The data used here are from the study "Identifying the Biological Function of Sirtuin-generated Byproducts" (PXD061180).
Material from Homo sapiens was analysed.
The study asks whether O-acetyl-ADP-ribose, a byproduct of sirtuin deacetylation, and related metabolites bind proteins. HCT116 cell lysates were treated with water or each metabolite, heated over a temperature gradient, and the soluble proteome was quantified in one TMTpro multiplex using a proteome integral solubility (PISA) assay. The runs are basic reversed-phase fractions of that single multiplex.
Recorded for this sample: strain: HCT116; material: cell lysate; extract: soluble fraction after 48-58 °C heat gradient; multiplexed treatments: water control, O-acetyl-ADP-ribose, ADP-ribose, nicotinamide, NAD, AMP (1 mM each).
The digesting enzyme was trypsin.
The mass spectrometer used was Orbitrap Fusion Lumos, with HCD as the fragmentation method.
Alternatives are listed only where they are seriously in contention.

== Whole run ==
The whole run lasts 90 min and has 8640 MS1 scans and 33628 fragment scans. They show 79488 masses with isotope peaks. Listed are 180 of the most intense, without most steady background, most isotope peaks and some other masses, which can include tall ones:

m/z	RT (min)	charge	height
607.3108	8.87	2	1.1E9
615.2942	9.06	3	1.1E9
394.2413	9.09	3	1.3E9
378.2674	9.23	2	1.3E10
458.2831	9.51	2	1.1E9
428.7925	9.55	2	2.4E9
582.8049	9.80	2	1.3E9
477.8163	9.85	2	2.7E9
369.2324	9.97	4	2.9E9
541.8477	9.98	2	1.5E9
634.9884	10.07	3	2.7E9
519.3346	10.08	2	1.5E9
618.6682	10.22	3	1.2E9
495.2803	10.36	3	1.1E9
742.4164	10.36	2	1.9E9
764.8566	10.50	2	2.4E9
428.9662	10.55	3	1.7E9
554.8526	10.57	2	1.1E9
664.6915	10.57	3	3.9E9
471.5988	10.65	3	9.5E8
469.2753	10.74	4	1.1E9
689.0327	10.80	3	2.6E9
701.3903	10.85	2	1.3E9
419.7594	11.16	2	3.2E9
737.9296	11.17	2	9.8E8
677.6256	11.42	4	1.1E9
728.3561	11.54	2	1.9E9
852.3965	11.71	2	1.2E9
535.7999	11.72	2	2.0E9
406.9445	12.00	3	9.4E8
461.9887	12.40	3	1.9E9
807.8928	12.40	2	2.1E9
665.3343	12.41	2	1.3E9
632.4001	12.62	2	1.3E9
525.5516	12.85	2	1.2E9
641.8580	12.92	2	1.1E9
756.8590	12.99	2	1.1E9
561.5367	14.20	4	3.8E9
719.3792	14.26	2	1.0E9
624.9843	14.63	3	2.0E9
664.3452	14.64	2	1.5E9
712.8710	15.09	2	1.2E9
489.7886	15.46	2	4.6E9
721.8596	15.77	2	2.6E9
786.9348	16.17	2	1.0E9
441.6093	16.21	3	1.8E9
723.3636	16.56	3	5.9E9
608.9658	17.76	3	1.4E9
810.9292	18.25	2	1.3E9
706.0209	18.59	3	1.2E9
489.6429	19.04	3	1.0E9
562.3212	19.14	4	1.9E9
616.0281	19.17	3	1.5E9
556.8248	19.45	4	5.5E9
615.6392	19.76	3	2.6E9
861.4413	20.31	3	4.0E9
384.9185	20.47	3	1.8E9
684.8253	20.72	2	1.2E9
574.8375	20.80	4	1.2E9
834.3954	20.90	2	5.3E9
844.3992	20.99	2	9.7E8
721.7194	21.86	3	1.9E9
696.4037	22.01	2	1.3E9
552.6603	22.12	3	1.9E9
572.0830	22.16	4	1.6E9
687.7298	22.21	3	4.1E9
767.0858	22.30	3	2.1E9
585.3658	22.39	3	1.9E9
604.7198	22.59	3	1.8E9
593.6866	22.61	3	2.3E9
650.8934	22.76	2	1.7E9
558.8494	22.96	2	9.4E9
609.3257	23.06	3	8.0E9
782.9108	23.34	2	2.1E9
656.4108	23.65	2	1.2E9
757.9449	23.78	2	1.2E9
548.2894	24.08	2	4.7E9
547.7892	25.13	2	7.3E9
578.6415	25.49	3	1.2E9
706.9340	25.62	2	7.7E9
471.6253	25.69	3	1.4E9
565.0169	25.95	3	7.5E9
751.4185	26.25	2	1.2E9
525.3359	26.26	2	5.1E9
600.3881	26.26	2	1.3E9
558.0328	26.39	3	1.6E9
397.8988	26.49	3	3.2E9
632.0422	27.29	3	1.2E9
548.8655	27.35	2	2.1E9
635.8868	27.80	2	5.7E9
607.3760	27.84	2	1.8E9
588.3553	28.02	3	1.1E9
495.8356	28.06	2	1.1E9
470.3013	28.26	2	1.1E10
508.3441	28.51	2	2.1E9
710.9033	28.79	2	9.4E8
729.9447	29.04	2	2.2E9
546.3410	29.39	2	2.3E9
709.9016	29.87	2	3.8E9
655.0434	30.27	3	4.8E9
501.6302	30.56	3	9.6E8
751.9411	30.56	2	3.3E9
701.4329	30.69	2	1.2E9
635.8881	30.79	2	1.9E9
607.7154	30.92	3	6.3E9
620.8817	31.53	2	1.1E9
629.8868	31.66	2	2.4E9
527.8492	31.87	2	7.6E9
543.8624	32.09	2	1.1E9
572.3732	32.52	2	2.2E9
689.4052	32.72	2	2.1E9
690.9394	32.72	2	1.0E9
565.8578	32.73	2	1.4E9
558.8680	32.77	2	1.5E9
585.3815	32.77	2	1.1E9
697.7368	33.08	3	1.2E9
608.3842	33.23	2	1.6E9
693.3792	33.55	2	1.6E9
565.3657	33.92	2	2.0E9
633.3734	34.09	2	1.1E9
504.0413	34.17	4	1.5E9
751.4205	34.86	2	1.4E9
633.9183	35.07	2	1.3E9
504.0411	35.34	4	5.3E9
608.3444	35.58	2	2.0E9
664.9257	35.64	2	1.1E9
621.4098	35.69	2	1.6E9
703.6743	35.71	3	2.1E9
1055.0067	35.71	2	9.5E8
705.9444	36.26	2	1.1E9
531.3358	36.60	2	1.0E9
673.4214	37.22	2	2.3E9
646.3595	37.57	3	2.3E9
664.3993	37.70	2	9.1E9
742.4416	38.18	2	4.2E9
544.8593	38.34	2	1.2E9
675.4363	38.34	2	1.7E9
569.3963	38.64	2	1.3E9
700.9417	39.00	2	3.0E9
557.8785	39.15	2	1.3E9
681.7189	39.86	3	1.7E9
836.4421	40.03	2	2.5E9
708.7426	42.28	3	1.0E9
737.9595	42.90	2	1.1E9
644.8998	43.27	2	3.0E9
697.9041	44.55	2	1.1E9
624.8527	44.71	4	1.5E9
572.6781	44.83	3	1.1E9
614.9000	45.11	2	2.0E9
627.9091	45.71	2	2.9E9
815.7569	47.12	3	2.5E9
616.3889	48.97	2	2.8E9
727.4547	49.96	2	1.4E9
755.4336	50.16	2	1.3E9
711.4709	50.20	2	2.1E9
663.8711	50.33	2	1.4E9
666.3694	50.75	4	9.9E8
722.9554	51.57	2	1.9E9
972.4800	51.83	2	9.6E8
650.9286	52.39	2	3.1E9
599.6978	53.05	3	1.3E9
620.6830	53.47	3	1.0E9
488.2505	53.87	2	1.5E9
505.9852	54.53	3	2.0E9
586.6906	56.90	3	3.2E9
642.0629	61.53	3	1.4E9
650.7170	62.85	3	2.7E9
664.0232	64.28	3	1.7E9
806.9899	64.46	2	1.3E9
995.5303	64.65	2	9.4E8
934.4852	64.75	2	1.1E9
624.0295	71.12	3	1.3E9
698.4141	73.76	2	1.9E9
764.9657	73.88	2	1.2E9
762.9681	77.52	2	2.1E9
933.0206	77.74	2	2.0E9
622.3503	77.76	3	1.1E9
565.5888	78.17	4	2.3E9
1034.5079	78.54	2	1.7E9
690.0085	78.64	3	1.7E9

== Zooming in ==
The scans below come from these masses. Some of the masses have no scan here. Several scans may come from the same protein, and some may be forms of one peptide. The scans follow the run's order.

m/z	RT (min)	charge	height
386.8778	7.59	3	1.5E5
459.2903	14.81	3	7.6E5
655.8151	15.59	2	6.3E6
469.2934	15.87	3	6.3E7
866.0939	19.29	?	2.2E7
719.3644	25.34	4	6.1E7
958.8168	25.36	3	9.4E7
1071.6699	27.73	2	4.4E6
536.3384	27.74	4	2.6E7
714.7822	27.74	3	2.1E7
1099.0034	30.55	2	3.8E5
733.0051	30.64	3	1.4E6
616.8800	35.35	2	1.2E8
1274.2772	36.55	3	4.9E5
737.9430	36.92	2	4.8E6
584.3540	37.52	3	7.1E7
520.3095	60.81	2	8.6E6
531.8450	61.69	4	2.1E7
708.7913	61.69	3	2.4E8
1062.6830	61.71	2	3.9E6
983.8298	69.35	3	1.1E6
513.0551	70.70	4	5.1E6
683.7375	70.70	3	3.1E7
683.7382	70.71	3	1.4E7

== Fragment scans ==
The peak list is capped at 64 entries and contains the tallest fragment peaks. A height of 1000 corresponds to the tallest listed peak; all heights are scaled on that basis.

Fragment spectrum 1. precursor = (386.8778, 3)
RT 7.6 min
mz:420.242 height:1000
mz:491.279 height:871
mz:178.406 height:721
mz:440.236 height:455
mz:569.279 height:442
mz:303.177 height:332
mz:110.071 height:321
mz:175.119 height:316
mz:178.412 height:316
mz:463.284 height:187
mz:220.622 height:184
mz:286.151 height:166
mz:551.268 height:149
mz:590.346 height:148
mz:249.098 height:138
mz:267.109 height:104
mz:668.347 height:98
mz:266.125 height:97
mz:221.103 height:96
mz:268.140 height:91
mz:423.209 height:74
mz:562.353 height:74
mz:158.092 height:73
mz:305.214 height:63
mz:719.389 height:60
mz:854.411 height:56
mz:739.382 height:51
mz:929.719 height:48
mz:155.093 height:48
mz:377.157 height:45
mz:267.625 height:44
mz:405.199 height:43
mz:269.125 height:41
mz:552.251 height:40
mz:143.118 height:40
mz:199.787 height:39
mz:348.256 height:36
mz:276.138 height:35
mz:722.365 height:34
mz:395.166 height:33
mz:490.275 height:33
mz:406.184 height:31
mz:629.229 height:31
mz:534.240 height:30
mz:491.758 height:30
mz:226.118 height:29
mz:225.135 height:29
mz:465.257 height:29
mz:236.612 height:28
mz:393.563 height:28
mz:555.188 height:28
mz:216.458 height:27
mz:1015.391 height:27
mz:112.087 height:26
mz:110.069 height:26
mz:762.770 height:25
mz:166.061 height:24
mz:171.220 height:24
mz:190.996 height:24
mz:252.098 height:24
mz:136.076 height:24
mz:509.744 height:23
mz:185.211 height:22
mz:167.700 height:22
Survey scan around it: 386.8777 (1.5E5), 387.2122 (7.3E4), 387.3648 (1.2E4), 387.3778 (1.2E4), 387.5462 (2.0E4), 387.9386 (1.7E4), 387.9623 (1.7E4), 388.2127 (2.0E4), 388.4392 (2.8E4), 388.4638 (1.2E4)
Sequence: (+304.21)-DAVEHQR (near certain, 99%)
Source protein: Kinectin (KTN1, Q86UP2)
Fragment assignments:
110.07	immonium H
112.09	immonium R-NH3
158.09	y1-NH3
175.12	y1
220.62	y3++
249.10	int EH-H2O
266.13	int HQ
267.11	int EH
276.14	y4-H2O++
286.15	y2-NH3
303.18	y2
305.21	intact tag
377.16	int EHQ-H2O
395.17	int EHQ
420.24	b1
423.21	y3-NH3
440.24	y3
463.28	a2
491.28	b2
551.27	y4-H2O
552.25	y4-NH3
562.35	a3
569.28	y4
590.35	b3
668.35	y5
719.39	b4
739.38	y6

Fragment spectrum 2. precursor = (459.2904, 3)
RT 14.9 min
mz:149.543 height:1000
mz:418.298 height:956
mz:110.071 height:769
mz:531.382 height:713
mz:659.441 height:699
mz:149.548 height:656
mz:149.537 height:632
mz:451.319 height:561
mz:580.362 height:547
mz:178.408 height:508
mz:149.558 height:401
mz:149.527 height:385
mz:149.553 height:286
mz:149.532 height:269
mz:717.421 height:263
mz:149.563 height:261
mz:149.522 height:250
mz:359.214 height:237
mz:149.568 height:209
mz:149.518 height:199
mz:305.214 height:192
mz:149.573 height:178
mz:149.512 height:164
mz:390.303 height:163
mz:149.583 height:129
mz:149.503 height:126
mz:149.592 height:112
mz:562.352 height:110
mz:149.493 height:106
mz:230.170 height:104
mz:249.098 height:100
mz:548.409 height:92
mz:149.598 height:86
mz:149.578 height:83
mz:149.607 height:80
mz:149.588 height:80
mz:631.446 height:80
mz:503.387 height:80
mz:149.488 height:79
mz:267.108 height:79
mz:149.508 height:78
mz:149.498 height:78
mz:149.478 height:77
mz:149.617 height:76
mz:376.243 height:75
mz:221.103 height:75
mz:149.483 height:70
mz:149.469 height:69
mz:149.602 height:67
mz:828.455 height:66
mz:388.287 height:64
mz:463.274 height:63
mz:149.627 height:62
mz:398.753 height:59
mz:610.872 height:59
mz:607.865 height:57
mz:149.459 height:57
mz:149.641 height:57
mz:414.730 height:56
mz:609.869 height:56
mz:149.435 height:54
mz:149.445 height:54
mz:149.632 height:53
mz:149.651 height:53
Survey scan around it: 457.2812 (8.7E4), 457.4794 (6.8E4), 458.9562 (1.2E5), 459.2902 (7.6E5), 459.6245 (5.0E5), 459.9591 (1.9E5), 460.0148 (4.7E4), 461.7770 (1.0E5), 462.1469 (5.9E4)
Sequence: (+304.21)-IIHAGEK(+304.21) (very likely, 85%)
Source protein: Zinc finger protein 492 (ZNF492, Q9P255) (or a close relative)
Fragment assignments:
110.07	immonium H
305.21	intact tag
390.30	a1
398.75	b5++
414.73	y5-NH3++
418.30	b1
451.32	y1
463.27	b6++
503.39	a2
531.38	b2
562.35	y2-H2O
580.36	y2
828.46	y5-NH3

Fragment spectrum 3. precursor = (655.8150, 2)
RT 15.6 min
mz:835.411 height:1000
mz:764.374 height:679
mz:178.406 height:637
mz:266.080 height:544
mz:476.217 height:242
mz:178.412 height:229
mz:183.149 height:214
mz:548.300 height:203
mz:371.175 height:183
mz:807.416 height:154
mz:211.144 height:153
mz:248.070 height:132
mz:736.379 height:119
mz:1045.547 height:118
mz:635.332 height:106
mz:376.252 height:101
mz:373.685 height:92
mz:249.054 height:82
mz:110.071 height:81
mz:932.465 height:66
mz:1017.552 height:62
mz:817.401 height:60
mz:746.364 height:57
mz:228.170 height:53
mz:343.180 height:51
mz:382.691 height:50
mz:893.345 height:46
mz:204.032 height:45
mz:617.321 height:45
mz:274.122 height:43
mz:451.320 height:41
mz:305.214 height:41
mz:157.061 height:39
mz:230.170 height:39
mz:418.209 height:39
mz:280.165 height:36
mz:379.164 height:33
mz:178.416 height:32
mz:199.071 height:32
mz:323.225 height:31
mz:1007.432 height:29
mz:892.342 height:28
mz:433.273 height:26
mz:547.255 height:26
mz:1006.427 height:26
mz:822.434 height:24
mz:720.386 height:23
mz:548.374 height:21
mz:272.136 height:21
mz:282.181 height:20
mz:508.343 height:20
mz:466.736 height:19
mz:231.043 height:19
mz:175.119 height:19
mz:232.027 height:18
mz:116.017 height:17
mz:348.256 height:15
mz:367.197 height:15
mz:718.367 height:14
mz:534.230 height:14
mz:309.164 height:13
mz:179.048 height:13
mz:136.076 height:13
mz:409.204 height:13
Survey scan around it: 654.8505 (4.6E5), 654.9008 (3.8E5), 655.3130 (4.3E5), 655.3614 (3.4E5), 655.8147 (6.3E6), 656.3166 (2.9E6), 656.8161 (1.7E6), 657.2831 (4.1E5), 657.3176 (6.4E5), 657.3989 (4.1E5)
Sequence: (+304.21)-AGDSEAPLC(+57.02)S (near certain, 99%)
Source protein: CAAX prenyl protease 2 (RCE1, Q9Y256)
Fragment assignments:
183.15	int PL-CO
211.14	int PL
248.07	y2-H2O
266.08	y2
274.12	int LC(+57.02)
282.18	int APL
305.21	intact tag
348.26	a1
371.18	int PLC(+57.02)
376.25	b1
379.16	y3
433.27	b2
476.22	y4
547.26	y5
548.30	b3
617.32	b4-H2O
635.33	b4
736.38	a5
746.36	b5-H2O
764.37	b5
807.42	a6
817.40	b6-H2O
835.41	b6
932.47	b7
1017.55	a8
1045.55	b8

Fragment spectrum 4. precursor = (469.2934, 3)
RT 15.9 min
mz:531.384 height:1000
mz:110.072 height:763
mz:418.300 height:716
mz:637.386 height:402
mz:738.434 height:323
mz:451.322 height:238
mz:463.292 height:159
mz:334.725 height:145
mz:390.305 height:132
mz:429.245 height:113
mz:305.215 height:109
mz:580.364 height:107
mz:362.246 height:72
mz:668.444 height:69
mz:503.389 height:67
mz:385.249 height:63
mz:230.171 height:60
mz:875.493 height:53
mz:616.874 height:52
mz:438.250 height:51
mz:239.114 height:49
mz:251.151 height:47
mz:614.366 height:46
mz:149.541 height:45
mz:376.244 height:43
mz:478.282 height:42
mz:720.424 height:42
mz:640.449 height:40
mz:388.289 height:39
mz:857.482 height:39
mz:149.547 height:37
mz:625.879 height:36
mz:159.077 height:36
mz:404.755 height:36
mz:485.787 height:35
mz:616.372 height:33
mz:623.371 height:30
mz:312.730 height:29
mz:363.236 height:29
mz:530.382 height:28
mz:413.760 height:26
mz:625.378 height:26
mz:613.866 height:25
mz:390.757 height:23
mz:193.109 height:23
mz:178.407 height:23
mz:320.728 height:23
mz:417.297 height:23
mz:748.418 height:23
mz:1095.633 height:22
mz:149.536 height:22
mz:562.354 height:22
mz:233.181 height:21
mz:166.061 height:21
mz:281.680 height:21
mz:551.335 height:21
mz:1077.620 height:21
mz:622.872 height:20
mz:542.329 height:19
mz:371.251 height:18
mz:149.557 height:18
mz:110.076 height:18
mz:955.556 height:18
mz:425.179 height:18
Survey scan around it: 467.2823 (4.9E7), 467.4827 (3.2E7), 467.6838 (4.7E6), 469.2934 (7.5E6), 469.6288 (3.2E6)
Sequence: (+304.21)-LIHTGEK(+304.21) (toss-up, 40%); (+304.21)-IIHTGEK(+304.21) (toss-up, 40%); (+304.21)-ILHTGEK(+304.21) (long shot, 5%); (+304.21)-LLHTGEK(+304.21) (long shot, 5%)
Leucine and isoleucine cannot be told apart here.
Source protein: Zinc finger protein 492 (ZNF492, Q9P255) (or a close relative)
Fragment assignments, taking the likeliest candidate:
110.07	immonium H
159.08	int TG
239.11	int HT
251.15	int IH
281.68	y2-H2O++
305.22	intact tag
334.73	b3++
376.24	b4-H2O++
385.25	b4++
390.31	a1
404.76	b5-H2O++
413.76	b5++
418.30	b1
425.18	int HTGE
429.25	y5-H2O++
438.25	y5++
451.32	y1
463.29	precursor-H2O+++
478.28	b6++
485.79	y6-H2O++
503.39	a2
531.38	b2
562.35	y2-H2O
580.36	y2
637.39	y3
640.45	a3
668.44	b3
720.42	y4-H2O
738.43	y4
857.48	y5-H2O
875.49	y5
955.56	b6

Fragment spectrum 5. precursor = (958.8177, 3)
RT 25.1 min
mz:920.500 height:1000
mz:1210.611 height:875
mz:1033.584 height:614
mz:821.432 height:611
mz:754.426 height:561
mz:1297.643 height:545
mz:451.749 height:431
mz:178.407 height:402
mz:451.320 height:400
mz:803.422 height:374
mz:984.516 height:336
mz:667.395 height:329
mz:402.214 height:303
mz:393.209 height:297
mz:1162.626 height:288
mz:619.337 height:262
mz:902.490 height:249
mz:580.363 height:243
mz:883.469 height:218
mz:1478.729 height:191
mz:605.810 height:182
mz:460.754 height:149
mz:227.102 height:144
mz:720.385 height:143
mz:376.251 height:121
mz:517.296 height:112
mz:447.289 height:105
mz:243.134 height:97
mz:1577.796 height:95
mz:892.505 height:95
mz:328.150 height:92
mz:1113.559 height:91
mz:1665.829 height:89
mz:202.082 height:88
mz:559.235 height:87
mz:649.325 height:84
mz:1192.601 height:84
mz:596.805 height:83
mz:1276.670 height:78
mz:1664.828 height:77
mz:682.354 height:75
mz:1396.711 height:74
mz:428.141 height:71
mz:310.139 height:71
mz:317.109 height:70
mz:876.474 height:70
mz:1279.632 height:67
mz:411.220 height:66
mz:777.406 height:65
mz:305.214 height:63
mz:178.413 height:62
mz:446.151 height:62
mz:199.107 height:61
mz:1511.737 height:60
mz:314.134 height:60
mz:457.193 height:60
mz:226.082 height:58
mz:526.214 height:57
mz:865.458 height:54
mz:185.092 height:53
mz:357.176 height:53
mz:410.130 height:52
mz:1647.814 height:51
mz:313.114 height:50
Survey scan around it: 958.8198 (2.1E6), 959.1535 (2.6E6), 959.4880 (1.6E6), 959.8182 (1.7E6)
Sequence: (+304.21)-AAGDTTVIENSDVSPETESSEK(+304.21) (near certain, 99%)
Source protein: Kinectin (KTN1, Q86UP2)
Fragment assignments:
185.09	int SP
199.11	int PE-CO
202.08	int NS
227.10	int PE
243.13	int IE
305.21	intact tag
310.14	int PET-H2O
314.13	int SPE
317.11	int NSD
328.15	int PET
357.18	int IEN
376.25	b1
446.15	int ENSD
447.29	b2
451.32	y1
457.19	int PETE
580.36	y2
596.81	y8-H2O++
605.81	y8++
619.34	b4
649.33	y9++
667.40	y3
720.39	b5
754.43	y4
803.42	b6-H2O
821.43	b6
865.46	y5-H2O
883.47	y5
892.51	a7
902.49	b7-H2O
920.50	b7
984.52	y6
1033.58	b8
1113.56	y7
1162.63	b9
1192.60	y8-H2O
1210.61	y8
1276.67	b10
1279.63	y9-H2O
1297.64	y9
1396.71	y10
1478.73	b12
1511.74	y11
1577.80	b13
1647.81	b14-NH3
1664.83	b14
1665.83	b14 isotope

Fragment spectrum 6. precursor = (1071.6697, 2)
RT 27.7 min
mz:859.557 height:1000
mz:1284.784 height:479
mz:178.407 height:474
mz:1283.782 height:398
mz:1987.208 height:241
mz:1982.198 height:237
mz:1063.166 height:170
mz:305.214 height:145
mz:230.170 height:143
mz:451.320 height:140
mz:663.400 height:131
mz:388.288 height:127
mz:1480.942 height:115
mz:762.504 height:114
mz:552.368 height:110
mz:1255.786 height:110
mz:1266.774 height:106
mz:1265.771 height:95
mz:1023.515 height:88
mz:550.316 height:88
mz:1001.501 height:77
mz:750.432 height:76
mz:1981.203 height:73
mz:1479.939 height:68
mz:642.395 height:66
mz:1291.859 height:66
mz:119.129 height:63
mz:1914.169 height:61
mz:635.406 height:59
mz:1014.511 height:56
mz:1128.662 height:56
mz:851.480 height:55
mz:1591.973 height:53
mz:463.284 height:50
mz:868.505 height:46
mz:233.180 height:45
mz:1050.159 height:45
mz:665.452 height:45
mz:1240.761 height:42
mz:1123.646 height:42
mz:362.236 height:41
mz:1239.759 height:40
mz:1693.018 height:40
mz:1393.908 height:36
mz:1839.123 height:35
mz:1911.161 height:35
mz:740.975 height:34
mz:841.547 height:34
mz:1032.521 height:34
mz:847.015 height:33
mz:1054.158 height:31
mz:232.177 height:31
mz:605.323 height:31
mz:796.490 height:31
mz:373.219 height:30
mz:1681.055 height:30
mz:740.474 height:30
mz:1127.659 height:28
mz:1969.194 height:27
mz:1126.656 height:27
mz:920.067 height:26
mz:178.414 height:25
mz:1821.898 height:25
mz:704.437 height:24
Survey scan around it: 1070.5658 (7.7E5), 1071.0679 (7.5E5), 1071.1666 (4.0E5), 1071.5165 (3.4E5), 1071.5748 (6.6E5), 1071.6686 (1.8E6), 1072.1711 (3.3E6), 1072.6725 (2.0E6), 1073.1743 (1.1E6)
Sequence: (+304.21)-GTSISTK(+304.21)PPLTK(+304.21) (near certain, 99%)
Source protein: Replication factor C subunit 4 (RFC4, P35249)
Fragment assignments:
305.21	intact tag
362.24	b1
451.32	y1
463.28	b2
550.32	b3
552.37	y2
635.41	a4
642.40	b7++
663.40	b4
665.45	y3
740.47	y8++
740.98	y8++ isotope
750.43	b5
762.50	y4
841.55	y5-H2O
851.48	b6
859.56	y5
1063.17	precursor-NH3++
1255.79	a7
1265.77	b7-H2O
1266.77	b7-H2O isotope
1283.78	b7
1284.78	b7 isotope
1291.86	y6
1479.94	y8
1480.94	y8 isotope

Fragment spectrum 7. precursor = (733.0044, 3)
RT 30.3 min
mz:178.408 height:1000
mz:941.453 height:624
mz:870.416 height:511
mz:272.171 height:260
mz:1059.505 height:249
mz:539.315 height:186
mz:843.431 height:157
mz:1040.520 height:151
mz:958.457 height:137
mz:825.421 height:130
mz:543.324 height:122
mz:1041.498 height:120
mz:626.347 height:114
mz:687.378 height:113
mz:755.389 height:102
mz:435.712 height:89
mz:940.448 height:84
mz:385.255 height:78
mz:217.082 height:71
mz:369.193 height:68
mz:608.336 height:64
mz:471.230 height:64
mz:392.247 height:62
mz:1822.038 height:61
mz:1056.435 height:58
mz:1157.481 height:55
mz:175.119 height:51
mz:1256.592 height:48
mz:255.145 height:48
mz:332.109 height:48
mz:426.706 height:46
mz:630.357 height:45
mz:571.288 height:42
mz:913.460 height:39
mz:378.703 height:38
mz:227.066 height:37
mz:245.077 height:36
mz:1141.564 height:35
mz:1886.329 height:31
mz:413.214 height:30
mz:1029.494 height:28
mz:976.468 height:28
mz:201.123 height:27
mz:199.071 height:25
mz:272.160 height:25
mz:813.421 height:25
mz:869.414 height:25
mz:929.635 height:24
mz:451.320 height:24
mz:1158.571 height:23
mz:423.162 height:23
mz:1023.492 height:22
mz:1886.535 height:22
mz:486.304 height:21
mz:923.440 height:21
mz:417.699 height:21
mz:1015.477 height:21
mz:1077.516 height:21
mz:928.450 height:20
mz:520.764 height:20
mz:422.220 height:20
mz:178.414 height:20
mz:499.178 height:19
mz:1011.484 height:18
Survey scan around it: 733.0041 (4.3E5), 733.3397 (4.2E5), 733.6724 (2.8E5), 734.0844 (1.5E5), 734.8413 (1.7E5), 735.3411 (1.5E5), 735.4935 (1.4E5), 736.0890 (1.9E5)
Sequence: (+304.21)-SFSEDAVTDSS(+79.97)GSGTLPR (very likely, 90%); (+304.21)-SFSEDAVTDS(+79.97)SGSGTLPR (long shot, 10%)
Positional isomers that this scan does not fully resolve.
Source protein: Inverted formin-2 (INF2, Q27J81)
Fragment assignments, taking the likeliest candidate:
175.12	y1
199.07	int SE-H2O
201.12	int VT
217.08	int SE
227.07	int ED-H2O
245.08	int ED
255.15	y2-NH3
272.16	int AVT
272.17	y2
332.11	int SED
378.70	y8-H3PO4++
385.26	y3
392.25	b1
422.22	y9-H3PO4++
486.30	y4
539.32	b2
543.32	y5
608.34	b3-H2O
626.35	b3
630.36	y6
687.38	y7
755.39	b4
843.43	y9-H3PO4
870.42	b5
913.46	a6
923.44	b6-H2O
941.45	b6
958.46	y10-H3PO4
1040.52	b7
1056.44	y10
1059.51	y11-H3PO4
1141.56	b8
1157.48	y11
1158.57	y12-H3PO4
1256.59	b9

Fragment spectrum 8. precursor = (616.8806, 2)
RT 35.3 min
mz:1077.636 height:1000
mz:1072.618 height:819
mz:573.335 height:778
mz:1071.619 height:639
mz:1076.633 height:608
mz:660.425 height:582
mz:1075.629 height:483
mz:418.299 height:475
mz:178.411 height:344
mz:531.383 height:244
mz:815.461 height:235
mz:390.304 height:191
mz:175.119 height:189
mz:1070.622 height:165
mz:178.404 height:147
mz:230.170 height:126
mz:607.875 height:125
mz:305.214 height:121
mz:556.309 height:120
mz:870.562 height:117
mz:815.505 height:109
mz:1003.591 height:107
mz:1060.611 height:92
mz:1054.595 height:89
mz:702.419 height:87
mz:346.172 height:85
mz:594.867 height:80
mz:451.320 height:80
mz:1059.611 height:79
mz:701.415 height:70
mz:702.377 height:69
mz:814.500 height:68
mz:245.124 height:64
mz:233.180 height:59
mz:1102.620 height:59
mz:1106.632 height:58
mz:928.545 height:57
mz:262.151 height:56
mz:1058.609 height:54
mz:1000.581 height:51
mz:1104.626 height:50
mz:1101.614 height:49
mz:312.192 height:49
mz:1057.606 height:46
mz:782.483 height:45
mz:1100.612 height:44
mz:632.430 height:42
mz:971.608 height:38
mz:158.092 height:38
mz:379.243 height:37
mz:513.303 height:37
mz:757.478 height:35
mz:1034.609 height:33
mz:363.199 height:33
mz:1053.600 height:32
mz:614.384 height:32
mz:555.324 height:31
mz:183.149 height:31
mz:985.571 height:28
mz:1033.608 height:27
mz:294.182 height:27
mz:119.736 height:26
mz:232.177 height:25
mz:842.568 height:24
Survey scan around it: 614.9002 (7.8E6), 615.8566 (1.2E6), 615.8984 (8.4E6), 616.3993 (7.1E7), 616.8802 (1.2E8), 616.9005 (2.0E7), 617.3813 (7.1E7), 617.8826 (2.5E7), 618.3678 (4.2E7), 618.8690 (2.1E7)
Sequence: (+304.21)-IIEPLTSR (near certain, 99%)
Source protein: Replication factor C subunit 4 (RFC4, P35249)
Fragment assignments:
158.09	y1-NH3
175.12	y1
245.12	y2-NH3
262.15	y2
294.18	int PLT-H2O
305.21	intact tag
312.19	int PLT
346.17	y3-NH3
363.20	y3
390.30	a1
418.30	b1
531.38	b2
555.32	y5-H2O
556.31	y5-NH3
573.34	y5
607.88	precursor-H2O++
632.43	a3
660.43	b3
702.38	y6
757.48	b4
815.46	y7
842.57	a5
870.56	b5
971.61	b6

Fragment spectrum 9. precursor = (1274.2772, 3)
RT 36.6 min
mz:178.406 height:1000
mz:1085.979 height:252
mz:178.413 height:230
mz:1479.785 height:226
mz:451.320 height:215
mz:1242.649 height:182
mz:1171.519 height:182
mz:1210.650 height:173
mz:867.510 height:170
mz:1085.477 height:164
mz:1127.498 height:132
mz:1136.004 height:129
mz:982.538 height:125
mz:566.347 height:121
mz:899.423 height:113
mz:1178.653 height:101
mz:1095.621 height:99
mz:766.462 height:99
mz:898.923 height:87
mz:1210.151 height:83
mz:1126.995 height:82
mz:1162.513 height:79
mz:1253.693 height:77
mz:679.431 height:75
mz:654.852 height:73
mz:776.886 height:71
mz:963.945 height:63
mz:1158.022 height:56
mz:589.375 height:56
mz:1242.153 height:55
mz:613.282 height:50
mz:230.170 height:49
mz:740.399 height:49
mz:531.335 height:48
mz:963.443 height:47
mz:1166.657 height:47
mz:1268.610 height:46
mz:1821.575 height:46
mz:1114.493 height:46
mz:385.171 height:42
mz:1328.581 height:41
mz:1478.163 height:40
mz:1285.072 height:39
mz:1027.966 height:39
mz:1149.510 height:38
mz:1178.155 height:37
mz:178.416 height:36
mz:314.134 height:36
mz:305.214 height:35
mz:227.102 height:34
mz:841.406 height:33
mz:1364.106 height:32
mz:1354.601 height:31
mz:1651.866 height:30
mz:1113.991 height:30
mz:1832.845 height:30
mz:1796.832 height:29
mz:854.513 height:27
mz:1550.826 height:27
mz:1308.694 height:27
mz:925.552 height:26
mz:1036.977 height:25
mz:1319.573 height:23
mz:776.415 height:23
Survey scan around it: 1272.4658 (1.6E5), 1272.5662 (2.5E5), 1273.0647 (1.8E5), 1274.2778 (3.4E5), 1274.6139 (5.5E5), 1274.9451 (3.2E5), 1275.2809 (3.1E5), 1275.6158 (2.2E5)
Sequence: (+304.21)-GARPPAAGPGGDEDEDEEDTAPESALDTSLDK(+304.21) (near certain, 99%)
Source protein: Inverted formin-2 (INF2, Q27J81)
Fragment assignments:
227.10	int PE
305.21	intact tag
314.13	int PES
385.17	int DTAP
451.32	y1
566.35	y2
589.38	b3
613.28	int PESALD
654.85	b12++
679.43	y3
740.40	y11++
766.46	y4
776.89	b14++
841.41	b15++
854.51	b6
867.51	y5
898.92	b16++
899.42	b16++ isotope
925.55	b7
963.44	b17++
963.95	b17++ isotope
982.54	y6
1027.97	b18++
1085.48	b19++
1085.98	b19++ isotope
1095.62	y7
1127.00	b20-H2O++
1127.50	b20-NH3++
1136.00	b20++
1162.51	b21-H2O++
1166.66	y8
1171.52	b21++
1253.69	y9
1268.61	precursor-NH3+++
1308.69	b12
1319.57	b24-NH3++
1354.60	b25-H2O++
1479.79	y11
1550.83	y12
1651.87	y13
1796.83	b16

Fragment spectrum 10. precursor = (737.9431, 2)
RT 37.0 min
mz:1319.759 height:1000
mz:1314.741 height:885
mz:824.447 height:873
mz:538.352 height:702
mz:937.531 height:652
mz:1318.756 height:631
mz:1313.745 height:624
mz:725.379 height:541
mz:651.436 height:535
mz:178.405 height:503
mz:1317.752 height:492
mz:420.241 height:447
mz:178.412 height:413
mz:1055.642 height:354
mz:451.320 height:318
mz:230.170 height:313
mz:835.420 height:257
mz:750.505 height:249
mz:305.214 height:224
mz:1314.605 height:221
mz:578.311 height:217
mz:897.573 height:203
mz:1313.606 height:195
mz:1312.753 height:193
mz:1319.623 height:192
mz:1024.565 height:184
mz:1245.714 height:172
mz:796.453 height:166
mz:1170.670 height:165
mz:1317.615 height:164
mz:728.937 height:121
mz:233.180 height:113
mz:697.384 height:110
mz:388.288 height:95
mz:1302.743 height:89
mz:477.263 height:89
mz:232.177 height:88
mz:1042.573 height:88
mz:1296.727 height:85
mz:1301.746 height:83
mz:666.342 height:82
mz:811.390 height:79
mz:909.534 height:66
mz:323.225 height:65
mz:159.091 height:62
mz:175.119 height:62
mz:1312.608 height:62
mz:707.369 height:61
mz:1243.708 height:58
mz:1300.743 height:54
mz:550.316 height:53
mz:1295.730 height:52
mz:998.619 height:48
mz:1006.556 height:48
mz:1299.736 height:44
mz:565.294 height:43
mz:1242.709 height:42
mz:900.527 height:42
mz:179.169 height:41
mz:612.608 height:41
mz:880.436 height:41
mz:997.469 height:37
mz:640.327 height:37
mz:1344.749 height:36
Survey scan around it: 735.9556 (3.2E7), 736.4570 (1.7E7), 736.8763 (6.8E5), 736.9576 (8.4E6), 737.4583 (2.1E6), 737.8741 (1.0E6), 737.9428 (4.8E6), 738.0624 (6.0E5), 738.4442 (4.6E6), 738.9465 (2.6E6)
Sequence: (+304.21)-DGTFVISK(+304.21) (near certain, 99%)
Source protein: Phosphatidylglycerophosphatase and protein-tyrosine phosphatase 1 (PTPMT1, Q8WUK0)
Fragment assignments:
305.21	intact tag
420.24	b1
451.32	y1
477.26	b2
538.35	y2
550.32	a3
578.31	b3
651.44	y3
697.38	a4
707.37	b4-H2O
725.38	b4
728.94	precursor-H2O++
750.51	y4
796.45	a5
824.45	b5
897.57	y5
909.53	a6
937.53	b6
998.62	y6
1006.56	b7-H2O
1024.57	b7
1055.64	y7

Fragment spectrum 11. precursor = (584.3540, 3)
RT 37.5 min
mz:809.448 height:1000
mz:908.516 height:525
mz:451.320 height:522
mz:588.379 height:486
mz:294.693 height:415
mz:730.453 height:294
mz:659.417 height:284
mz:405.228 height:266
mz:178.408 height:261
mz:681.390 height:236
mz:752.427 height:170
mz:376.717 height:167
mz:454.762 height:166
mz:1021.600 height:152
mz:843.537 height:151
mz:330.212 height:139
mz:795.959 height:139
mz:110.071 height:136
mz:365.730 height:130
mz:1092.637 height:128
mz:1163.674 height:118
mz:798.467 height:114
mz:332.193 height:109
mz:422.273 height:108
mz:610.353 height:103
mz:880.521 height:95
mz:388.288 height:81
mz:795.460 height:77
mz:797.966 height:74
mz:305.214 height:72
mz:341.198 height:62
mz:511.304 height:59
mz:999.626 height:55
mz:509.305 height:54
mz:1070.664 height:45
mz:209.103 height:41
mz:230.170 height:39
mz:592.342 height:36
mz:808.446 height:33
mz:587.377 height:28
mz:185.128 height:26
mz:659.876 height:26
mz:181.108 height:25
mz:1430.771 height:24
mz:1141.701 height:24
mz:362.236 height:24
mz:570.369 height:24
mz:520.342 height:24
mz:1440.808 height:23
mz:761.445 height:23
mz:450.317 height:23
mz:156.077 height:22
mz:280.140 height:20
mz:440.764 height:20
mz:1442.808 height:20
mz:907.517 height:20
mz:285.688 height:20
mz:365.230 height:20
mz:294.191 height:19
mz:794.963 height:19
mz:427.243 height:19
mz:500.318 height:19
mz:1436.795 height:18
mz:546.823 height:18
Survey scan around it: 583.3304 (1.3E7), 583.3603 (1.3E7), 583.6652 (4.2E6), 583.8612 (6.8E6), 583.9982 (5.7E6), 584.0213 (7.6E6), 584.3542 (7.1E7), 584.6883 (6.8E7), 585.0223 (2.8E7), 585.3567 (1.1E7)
Sequence: (+304.21)-GFTAAGVLAAHK(+304.21) (near certain, 99%)
Source protein: Pyrroline-5-carboxylate reductase 1, mitochondrial (PYCR1, P32322)
Fragment assignments:
110.07	immonium H
181.11	int AH-CO
185.13	int LA
209.10	int AH
280.14	int AAH
294.69	y2++
305.21	intact tag
330.21	y3++
362.24	b1
365.73	y4++
422.27	y5++
451.32	y1
500.32	y7++
509.31	b2
570.37	y2-H2O
588.38	y2
592.34	b3-H2O
610.35	b3
659.42	y3
681.39	b4
730.45	y4
752.43	b5
809.45	b6
843.54	y5
880.52	a7
908.52	b7
999.63	y7
1021.60	b8
1070.66	y8
1092.64	b9
1141.70	y9
1163.67	b10

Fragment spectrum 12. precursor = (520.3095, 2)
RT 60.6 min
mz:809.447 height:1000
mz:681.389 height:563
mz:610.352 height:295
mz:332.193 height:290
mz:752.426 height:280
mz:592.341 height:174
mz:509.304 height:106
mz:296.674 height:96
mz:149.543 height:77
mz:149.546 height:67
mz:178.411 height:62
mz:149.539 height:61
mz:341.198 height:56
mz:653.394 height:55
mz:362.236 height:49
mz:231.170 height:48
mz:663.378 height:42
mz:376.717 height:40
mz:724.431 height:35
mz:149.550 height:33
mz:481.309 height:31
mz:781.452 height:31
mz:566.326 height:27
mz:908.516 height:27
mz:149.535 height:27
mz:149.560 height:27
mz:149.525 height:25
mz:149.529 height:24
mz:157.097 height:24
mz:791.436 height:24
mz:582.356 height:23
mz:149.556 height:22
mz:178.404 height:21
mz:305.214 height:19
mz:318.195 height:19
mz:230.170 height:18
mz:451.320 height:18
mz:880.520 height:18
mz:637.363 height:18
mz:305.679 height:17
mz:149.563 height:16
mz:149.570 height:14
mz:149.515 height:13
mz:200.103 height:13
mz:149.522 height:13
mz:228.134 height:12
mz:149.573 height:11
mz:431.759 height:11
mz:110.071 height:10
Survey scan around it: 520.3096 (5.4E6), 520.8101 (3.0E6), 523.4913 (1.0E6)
Relative to scan 11, this peptide measures about 711.44 Da lighter. The peaks in common include scan 11's b1, b2, b3, b4, b5, b6 and b7.
Sequence: (+304.21)-GFTAAGVL (near certain, 99%)
Source protein: Pyrroline-5-carboxylate reductase 1, mitochondrial (PYCR1, P32322)
Fragment assignments:
157.10	int GV
200.10	int AAG
228.13	int AGV
231.17	y2
305.21	intact tag
362.24	b1
481.31	a2
509.30	b2
582.36	a3
592.34	b3-H2O
610.35	b3
653.39	a4
663.38	b4-H2O
681.39	b4
724.43	a5
752.43	b5
781.45	a6
791.44	b6-H2O
809.45	b6
880.52	a7
908.52	b7

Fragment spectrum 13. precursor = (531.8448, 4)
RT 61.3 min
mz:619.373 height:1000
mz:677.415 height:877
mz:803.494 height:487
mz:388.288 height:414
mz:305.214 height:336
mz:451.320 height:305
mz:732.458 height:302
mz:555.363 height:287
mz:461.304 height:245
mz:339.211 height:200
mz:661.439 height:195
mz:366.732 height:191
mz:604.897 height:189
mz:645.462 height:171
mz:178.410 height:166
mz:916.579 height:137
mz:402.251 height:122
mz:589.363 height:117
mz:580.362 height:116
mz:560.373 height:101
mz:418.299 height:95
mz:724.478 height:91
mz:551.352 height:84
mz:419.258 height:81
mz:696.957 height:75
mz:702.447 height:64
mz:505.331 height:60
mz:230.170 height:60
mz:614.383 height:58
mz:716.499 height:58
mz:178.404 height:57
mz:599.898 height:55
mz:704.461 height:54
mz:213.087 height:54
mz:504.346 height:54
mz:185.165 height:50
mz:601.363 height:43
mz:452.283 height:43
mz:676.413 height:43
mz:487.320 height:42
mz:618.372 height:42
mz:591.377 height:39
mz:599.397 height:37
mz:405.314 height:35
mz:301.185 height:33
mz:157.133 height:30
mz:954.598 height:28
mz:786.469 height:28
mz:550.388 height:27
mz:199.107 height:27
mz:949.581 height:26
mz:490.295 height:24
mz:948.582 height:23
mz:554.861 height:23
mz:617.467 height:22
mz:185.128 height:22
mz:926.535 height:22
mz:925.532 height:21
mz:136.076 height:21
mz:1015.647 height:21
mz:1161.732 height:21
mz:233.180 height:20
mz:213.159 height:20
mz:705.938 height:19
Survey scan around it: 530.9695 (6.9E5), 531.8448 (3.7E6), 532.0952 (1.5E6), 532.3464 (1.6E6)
Sequence: (+304.21)-LSNLALVK(+304.21)PEK(+304.21) (near certain, 99%)
Source protein: Programmed cell death protein 5 (PDCD5, O14737)
Fragment assignments:
157.13	int LA-CO
185.13	int LA
185.17	int LV-CO
213.16	int LV
305.21	intact tag
339.21	y3++
418.30	b1
451.32	y1
487.32	b2-H2O
505.33	b2
555.36	y4++
580.36	y2
591.38	a3
601.36	b3-H2O
604.90	y5++
619.37	b3
645.46	int LVK(+304.21)
661.44	y6++
677.42	y3
696.96	y7++
704.46	a4
716.50	int ALVK(+304.21)
724.48	b8++
732.46	b4
786.47	b5-NH3
803.49	b5
916.58	b6
1015.65	b7

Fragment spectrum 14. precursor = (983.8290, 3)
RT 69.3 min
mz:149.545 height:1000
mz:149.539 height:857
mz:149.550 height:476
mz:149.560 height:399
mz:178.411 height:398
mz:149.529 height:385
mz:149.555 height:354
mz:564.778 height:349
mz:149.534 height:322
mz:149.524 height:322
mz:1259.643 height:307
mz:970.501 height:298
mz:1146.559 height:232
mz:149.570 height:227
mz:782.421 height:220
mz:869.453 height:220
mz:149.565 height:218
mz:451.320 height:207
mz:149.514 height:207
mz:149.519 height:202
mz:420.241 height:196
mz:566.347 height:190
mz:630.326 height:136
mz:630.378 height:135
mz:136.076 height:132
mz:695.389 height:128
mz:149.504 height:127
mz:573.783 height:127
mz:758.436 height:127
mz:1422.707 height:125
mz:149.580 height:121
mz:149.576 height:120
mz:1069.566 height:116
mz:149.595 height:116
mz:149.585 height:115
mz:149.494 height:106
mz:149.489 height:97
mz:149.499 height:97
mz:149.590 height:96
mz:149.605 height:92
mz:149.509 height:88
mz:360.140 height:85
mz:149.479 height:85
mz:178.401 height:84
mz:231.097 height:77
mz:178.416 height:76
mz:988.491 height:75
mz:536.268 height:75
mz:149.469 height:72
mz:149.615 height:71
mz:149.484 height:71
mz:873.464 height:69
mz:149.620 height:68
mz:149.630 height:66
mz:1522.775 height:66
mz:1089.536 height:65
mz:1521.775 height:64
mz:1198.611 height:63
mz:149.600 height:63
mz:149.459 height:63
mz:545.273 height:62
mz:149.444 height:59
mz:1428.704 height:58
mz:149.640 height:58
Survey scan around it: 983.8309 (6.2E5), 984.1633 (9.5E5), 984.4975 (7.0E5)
Sequence: (+304.21)-DPLQDDTGLYVTEEVTSSEDK(+304.21) (near certain, 99%)
Source protein: 1-phosphatidylinositol 3-phosphate 5-kinase (PIKFYVE, Q9Y2I7)
Fragment assignments:
136.08	immonium Y
360.14	int TEE
420.24	b1
451.32	y1
566.35	y2
630.38	b3
695.39	y3
758.44	b4
782.42	y4
869.45	y5
873.46	b5
970.50	y6
988.49	b6
1069.57	y7
1089.54	b7
1146.56	b8
1198.61	y8
1259.64	b9
1422.71	b10
1428.70	y10
1521.78	b11
1522.78	b11 isotope

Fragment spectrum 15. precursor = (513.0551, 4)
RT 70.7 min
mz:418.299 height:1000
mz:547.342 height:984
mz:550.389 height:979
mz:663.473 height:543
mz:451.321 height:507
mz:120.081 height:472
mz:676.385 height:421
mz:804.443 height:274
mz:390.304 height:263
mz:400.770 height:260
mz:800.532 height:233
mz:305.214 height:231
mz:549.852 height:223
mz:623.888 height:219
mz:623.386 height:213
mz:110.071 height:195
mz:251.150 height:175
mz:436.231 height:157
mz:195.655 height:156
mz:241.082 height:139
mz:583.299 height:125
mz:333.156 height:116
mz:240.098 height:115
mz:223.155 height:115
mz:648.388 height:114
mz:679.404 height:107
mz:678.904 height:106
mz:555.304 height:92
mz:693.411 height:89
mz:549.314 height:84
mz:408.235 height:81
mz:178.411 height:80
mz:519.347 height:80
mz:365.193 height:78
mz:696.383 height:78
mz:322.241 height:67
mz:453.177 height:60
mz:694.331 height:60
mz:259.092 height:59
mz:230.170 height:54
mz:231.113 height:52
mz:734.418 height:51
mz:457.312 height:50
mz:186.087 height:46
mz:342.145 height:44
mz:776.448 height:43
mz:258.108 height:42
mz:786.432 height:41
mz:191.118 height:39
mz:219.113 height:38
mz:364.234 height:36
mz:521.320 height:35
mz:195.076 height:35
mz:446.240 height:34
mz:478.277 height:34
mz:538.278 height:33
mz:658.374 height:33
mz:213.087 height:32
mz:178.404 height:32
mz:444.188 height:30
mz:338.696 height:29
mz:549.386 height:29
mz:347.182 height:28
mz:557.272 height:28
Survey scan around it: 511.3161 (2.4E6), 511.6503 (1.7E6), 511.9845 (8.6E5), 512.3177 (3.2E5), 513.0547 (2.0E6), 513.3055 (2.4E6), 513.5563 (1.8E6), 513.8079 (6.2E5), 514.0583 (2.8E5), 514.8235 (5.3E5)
Sequence: (+304.21)-IEEQFANLHIVK(+304.21) (near certain, 99%)
Source protein: WD repeat-containing protein 89 (WDR89, Q96FK6)
Fragment assignments:
110.07	immonium H
120.08	immonium F
186.09	int AN
191.12	int FA-CO
219.11	int FA
223.16	int LH-CO
240.10	int EQ-H2O
241.08	int EE-H2O
251.15	int LH
258.11	int EQ
259.09	int EE
305.21	intact tag
333.16	int FAN
364.23	int LHI
365.19	int NLH
390.30	a1
400.77	y4++
418.30	b1
436.23	int ANLH
446.24	int FANL
451.32	y1
457.31	y5++
478.28	int NLHI
519.35	a2
547.34	b2
549.85	y7++
550.39	y2
623.39	y8++
623.89	y8++ isotope
648.39	a3
658.37	b3-H2O
663.47	y3
676.39	b3
678.90	y9-NH3++
679.40	y9-NH3++ isotope
776.45	a4
786.43	b4-H2O
800.53	y4
804.44	b4

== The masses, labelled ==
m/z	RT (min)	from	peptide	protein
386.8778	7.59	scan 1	(+304.21)-DAVEHQR	KTN1
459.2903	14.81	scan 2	(+304.21)-IIHAGEK(+304.21)	ZNF492 (or a close relative)
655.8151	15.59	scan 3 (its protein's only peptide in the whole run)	(+304.21)-AGDSEAPLC(+57.02)S	RCE1 (rests on one peptide)
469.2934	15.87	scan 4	(+304.21)-LIHTGEK(+304.21) (I or L uncertain)	ZNF492 (or a close relative)
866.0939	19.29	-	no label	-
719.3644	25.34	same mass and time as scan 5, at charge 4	(+304.21)-AAGDTTVIENSDVSPETESSEK(+304.21)	KTN1
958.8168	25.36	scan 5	(+304.21)-AAGDTTVIENSDVSPETESSEK(+304.21)	KTN1
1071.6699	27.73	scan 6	(+304.21)-GTSISTK(+304.21)PPLTK(+304.21)	RFC4
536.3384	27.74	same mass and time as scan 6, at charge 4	(+304.21)-GTSISTK(+304.21)PPLTK(+304.21)	RFC4
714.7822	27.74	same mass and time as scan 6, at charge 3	(+304.21)-GTSISTK(+304.21)PPLTK(+304.21)	RFC4
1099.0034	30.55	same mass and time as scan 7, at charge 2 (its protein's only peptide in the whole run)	(+304.21)-SFSEDAVTDSS(+79.97)GSGTLPR (site uncertain)	INF2 (rests on one peptide)
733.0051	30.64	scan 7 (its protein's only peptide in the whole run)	(+304.21)-SFSEDAVTDSS(+79.97)GSGTLPR (site uncertain)	INF2 (rests on one peptide)
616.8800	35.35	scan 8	(+304.21)-IIEPLTSR	RFC4
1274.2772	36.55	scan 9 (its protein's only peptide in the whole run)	(+304.21)-GARPPAAGPGGDEDEDEEDTAPESALDTSLDK(+304.21)	INF2 (rests on one peptide)
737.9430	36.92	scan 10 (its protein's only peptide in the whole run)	(+304.21)-DGTFVISK(+304.21)	PTPMT1 (rests on one peptide)
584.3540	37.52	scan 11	(+304.21)-GFTAAGVLAAHK(+304.21)	PYCR1
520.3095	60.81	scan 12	(+304.21)-GFTAAGVL	PYCR1
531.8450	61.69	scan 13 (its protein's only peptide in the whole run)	(+304.21)-LSNLALVK(+304.21)PEK(+304.21)	PDCD5 (rests on one peptide)
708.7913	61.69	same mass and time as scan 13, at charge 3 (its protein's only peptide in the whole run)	(+304.21)-LSNLALVK(+304.21)PEK(+304.21)	PDCD5 (rests on one peptide)
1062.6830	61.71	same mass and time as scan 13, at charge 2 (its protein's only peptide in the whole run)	(+304.21)-LSNLALVK(+304.21)PEK(+304.21)	PDCD5 (rests on one peptide)
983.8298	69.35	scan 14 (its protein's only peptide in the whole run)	(+304.21)-DPLQDDTGLYVTEEVTSSEDK(+304.21)	PIKFYVE (rests on one peptide)
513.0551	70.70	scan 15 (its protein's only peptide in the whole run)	(+304.21)-IEEQFANLHIVK(+304.21)	WDR89 (rests on one peptide)
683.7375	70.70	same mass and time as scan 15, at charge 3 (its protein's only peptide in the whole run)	(+304.21)-IEEQFANLHIVK(+304.21)	WDR89 (rests on one peptide)
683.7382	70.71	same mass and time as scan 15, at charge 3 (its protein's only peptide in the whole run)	(+304.21)-IEEQFANLHIVK(+304.21)	WDR89 (rests on one peptide)

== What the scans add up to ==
- Scans 1 and 5: 2 peptides of Kinectin (KTN1, Q86UP2). These scans cover residues 1020-1026 and 1300-1321 of its 1357 residues.
- Scans 2 and 4: 2 peptides of Zinc finger protein 492 (ZNF492, Q9P255). These scans cover residues 273-279 and 301-307 of its 531 residues. Each could also come from a close relative.
- Scans 6 and 8: 2 peptides of Replication factor C subunit 4 (RFC4, P35249). These scans cover residues 7-18 and 186-193 of its 363 residues.
- Scans 7 and 9: 2 peptides of Inverted formin-2 (INF2, Q27J81). These scans cover residues 1160-1209 of its 1249 residues.
- Scans 11 and 12: 2 peptides of Pyrroline-5-carboxylate reductase 1, mitochondrial (PYCR1, P32322). These scans cover residues 18-29 of its 319 residues.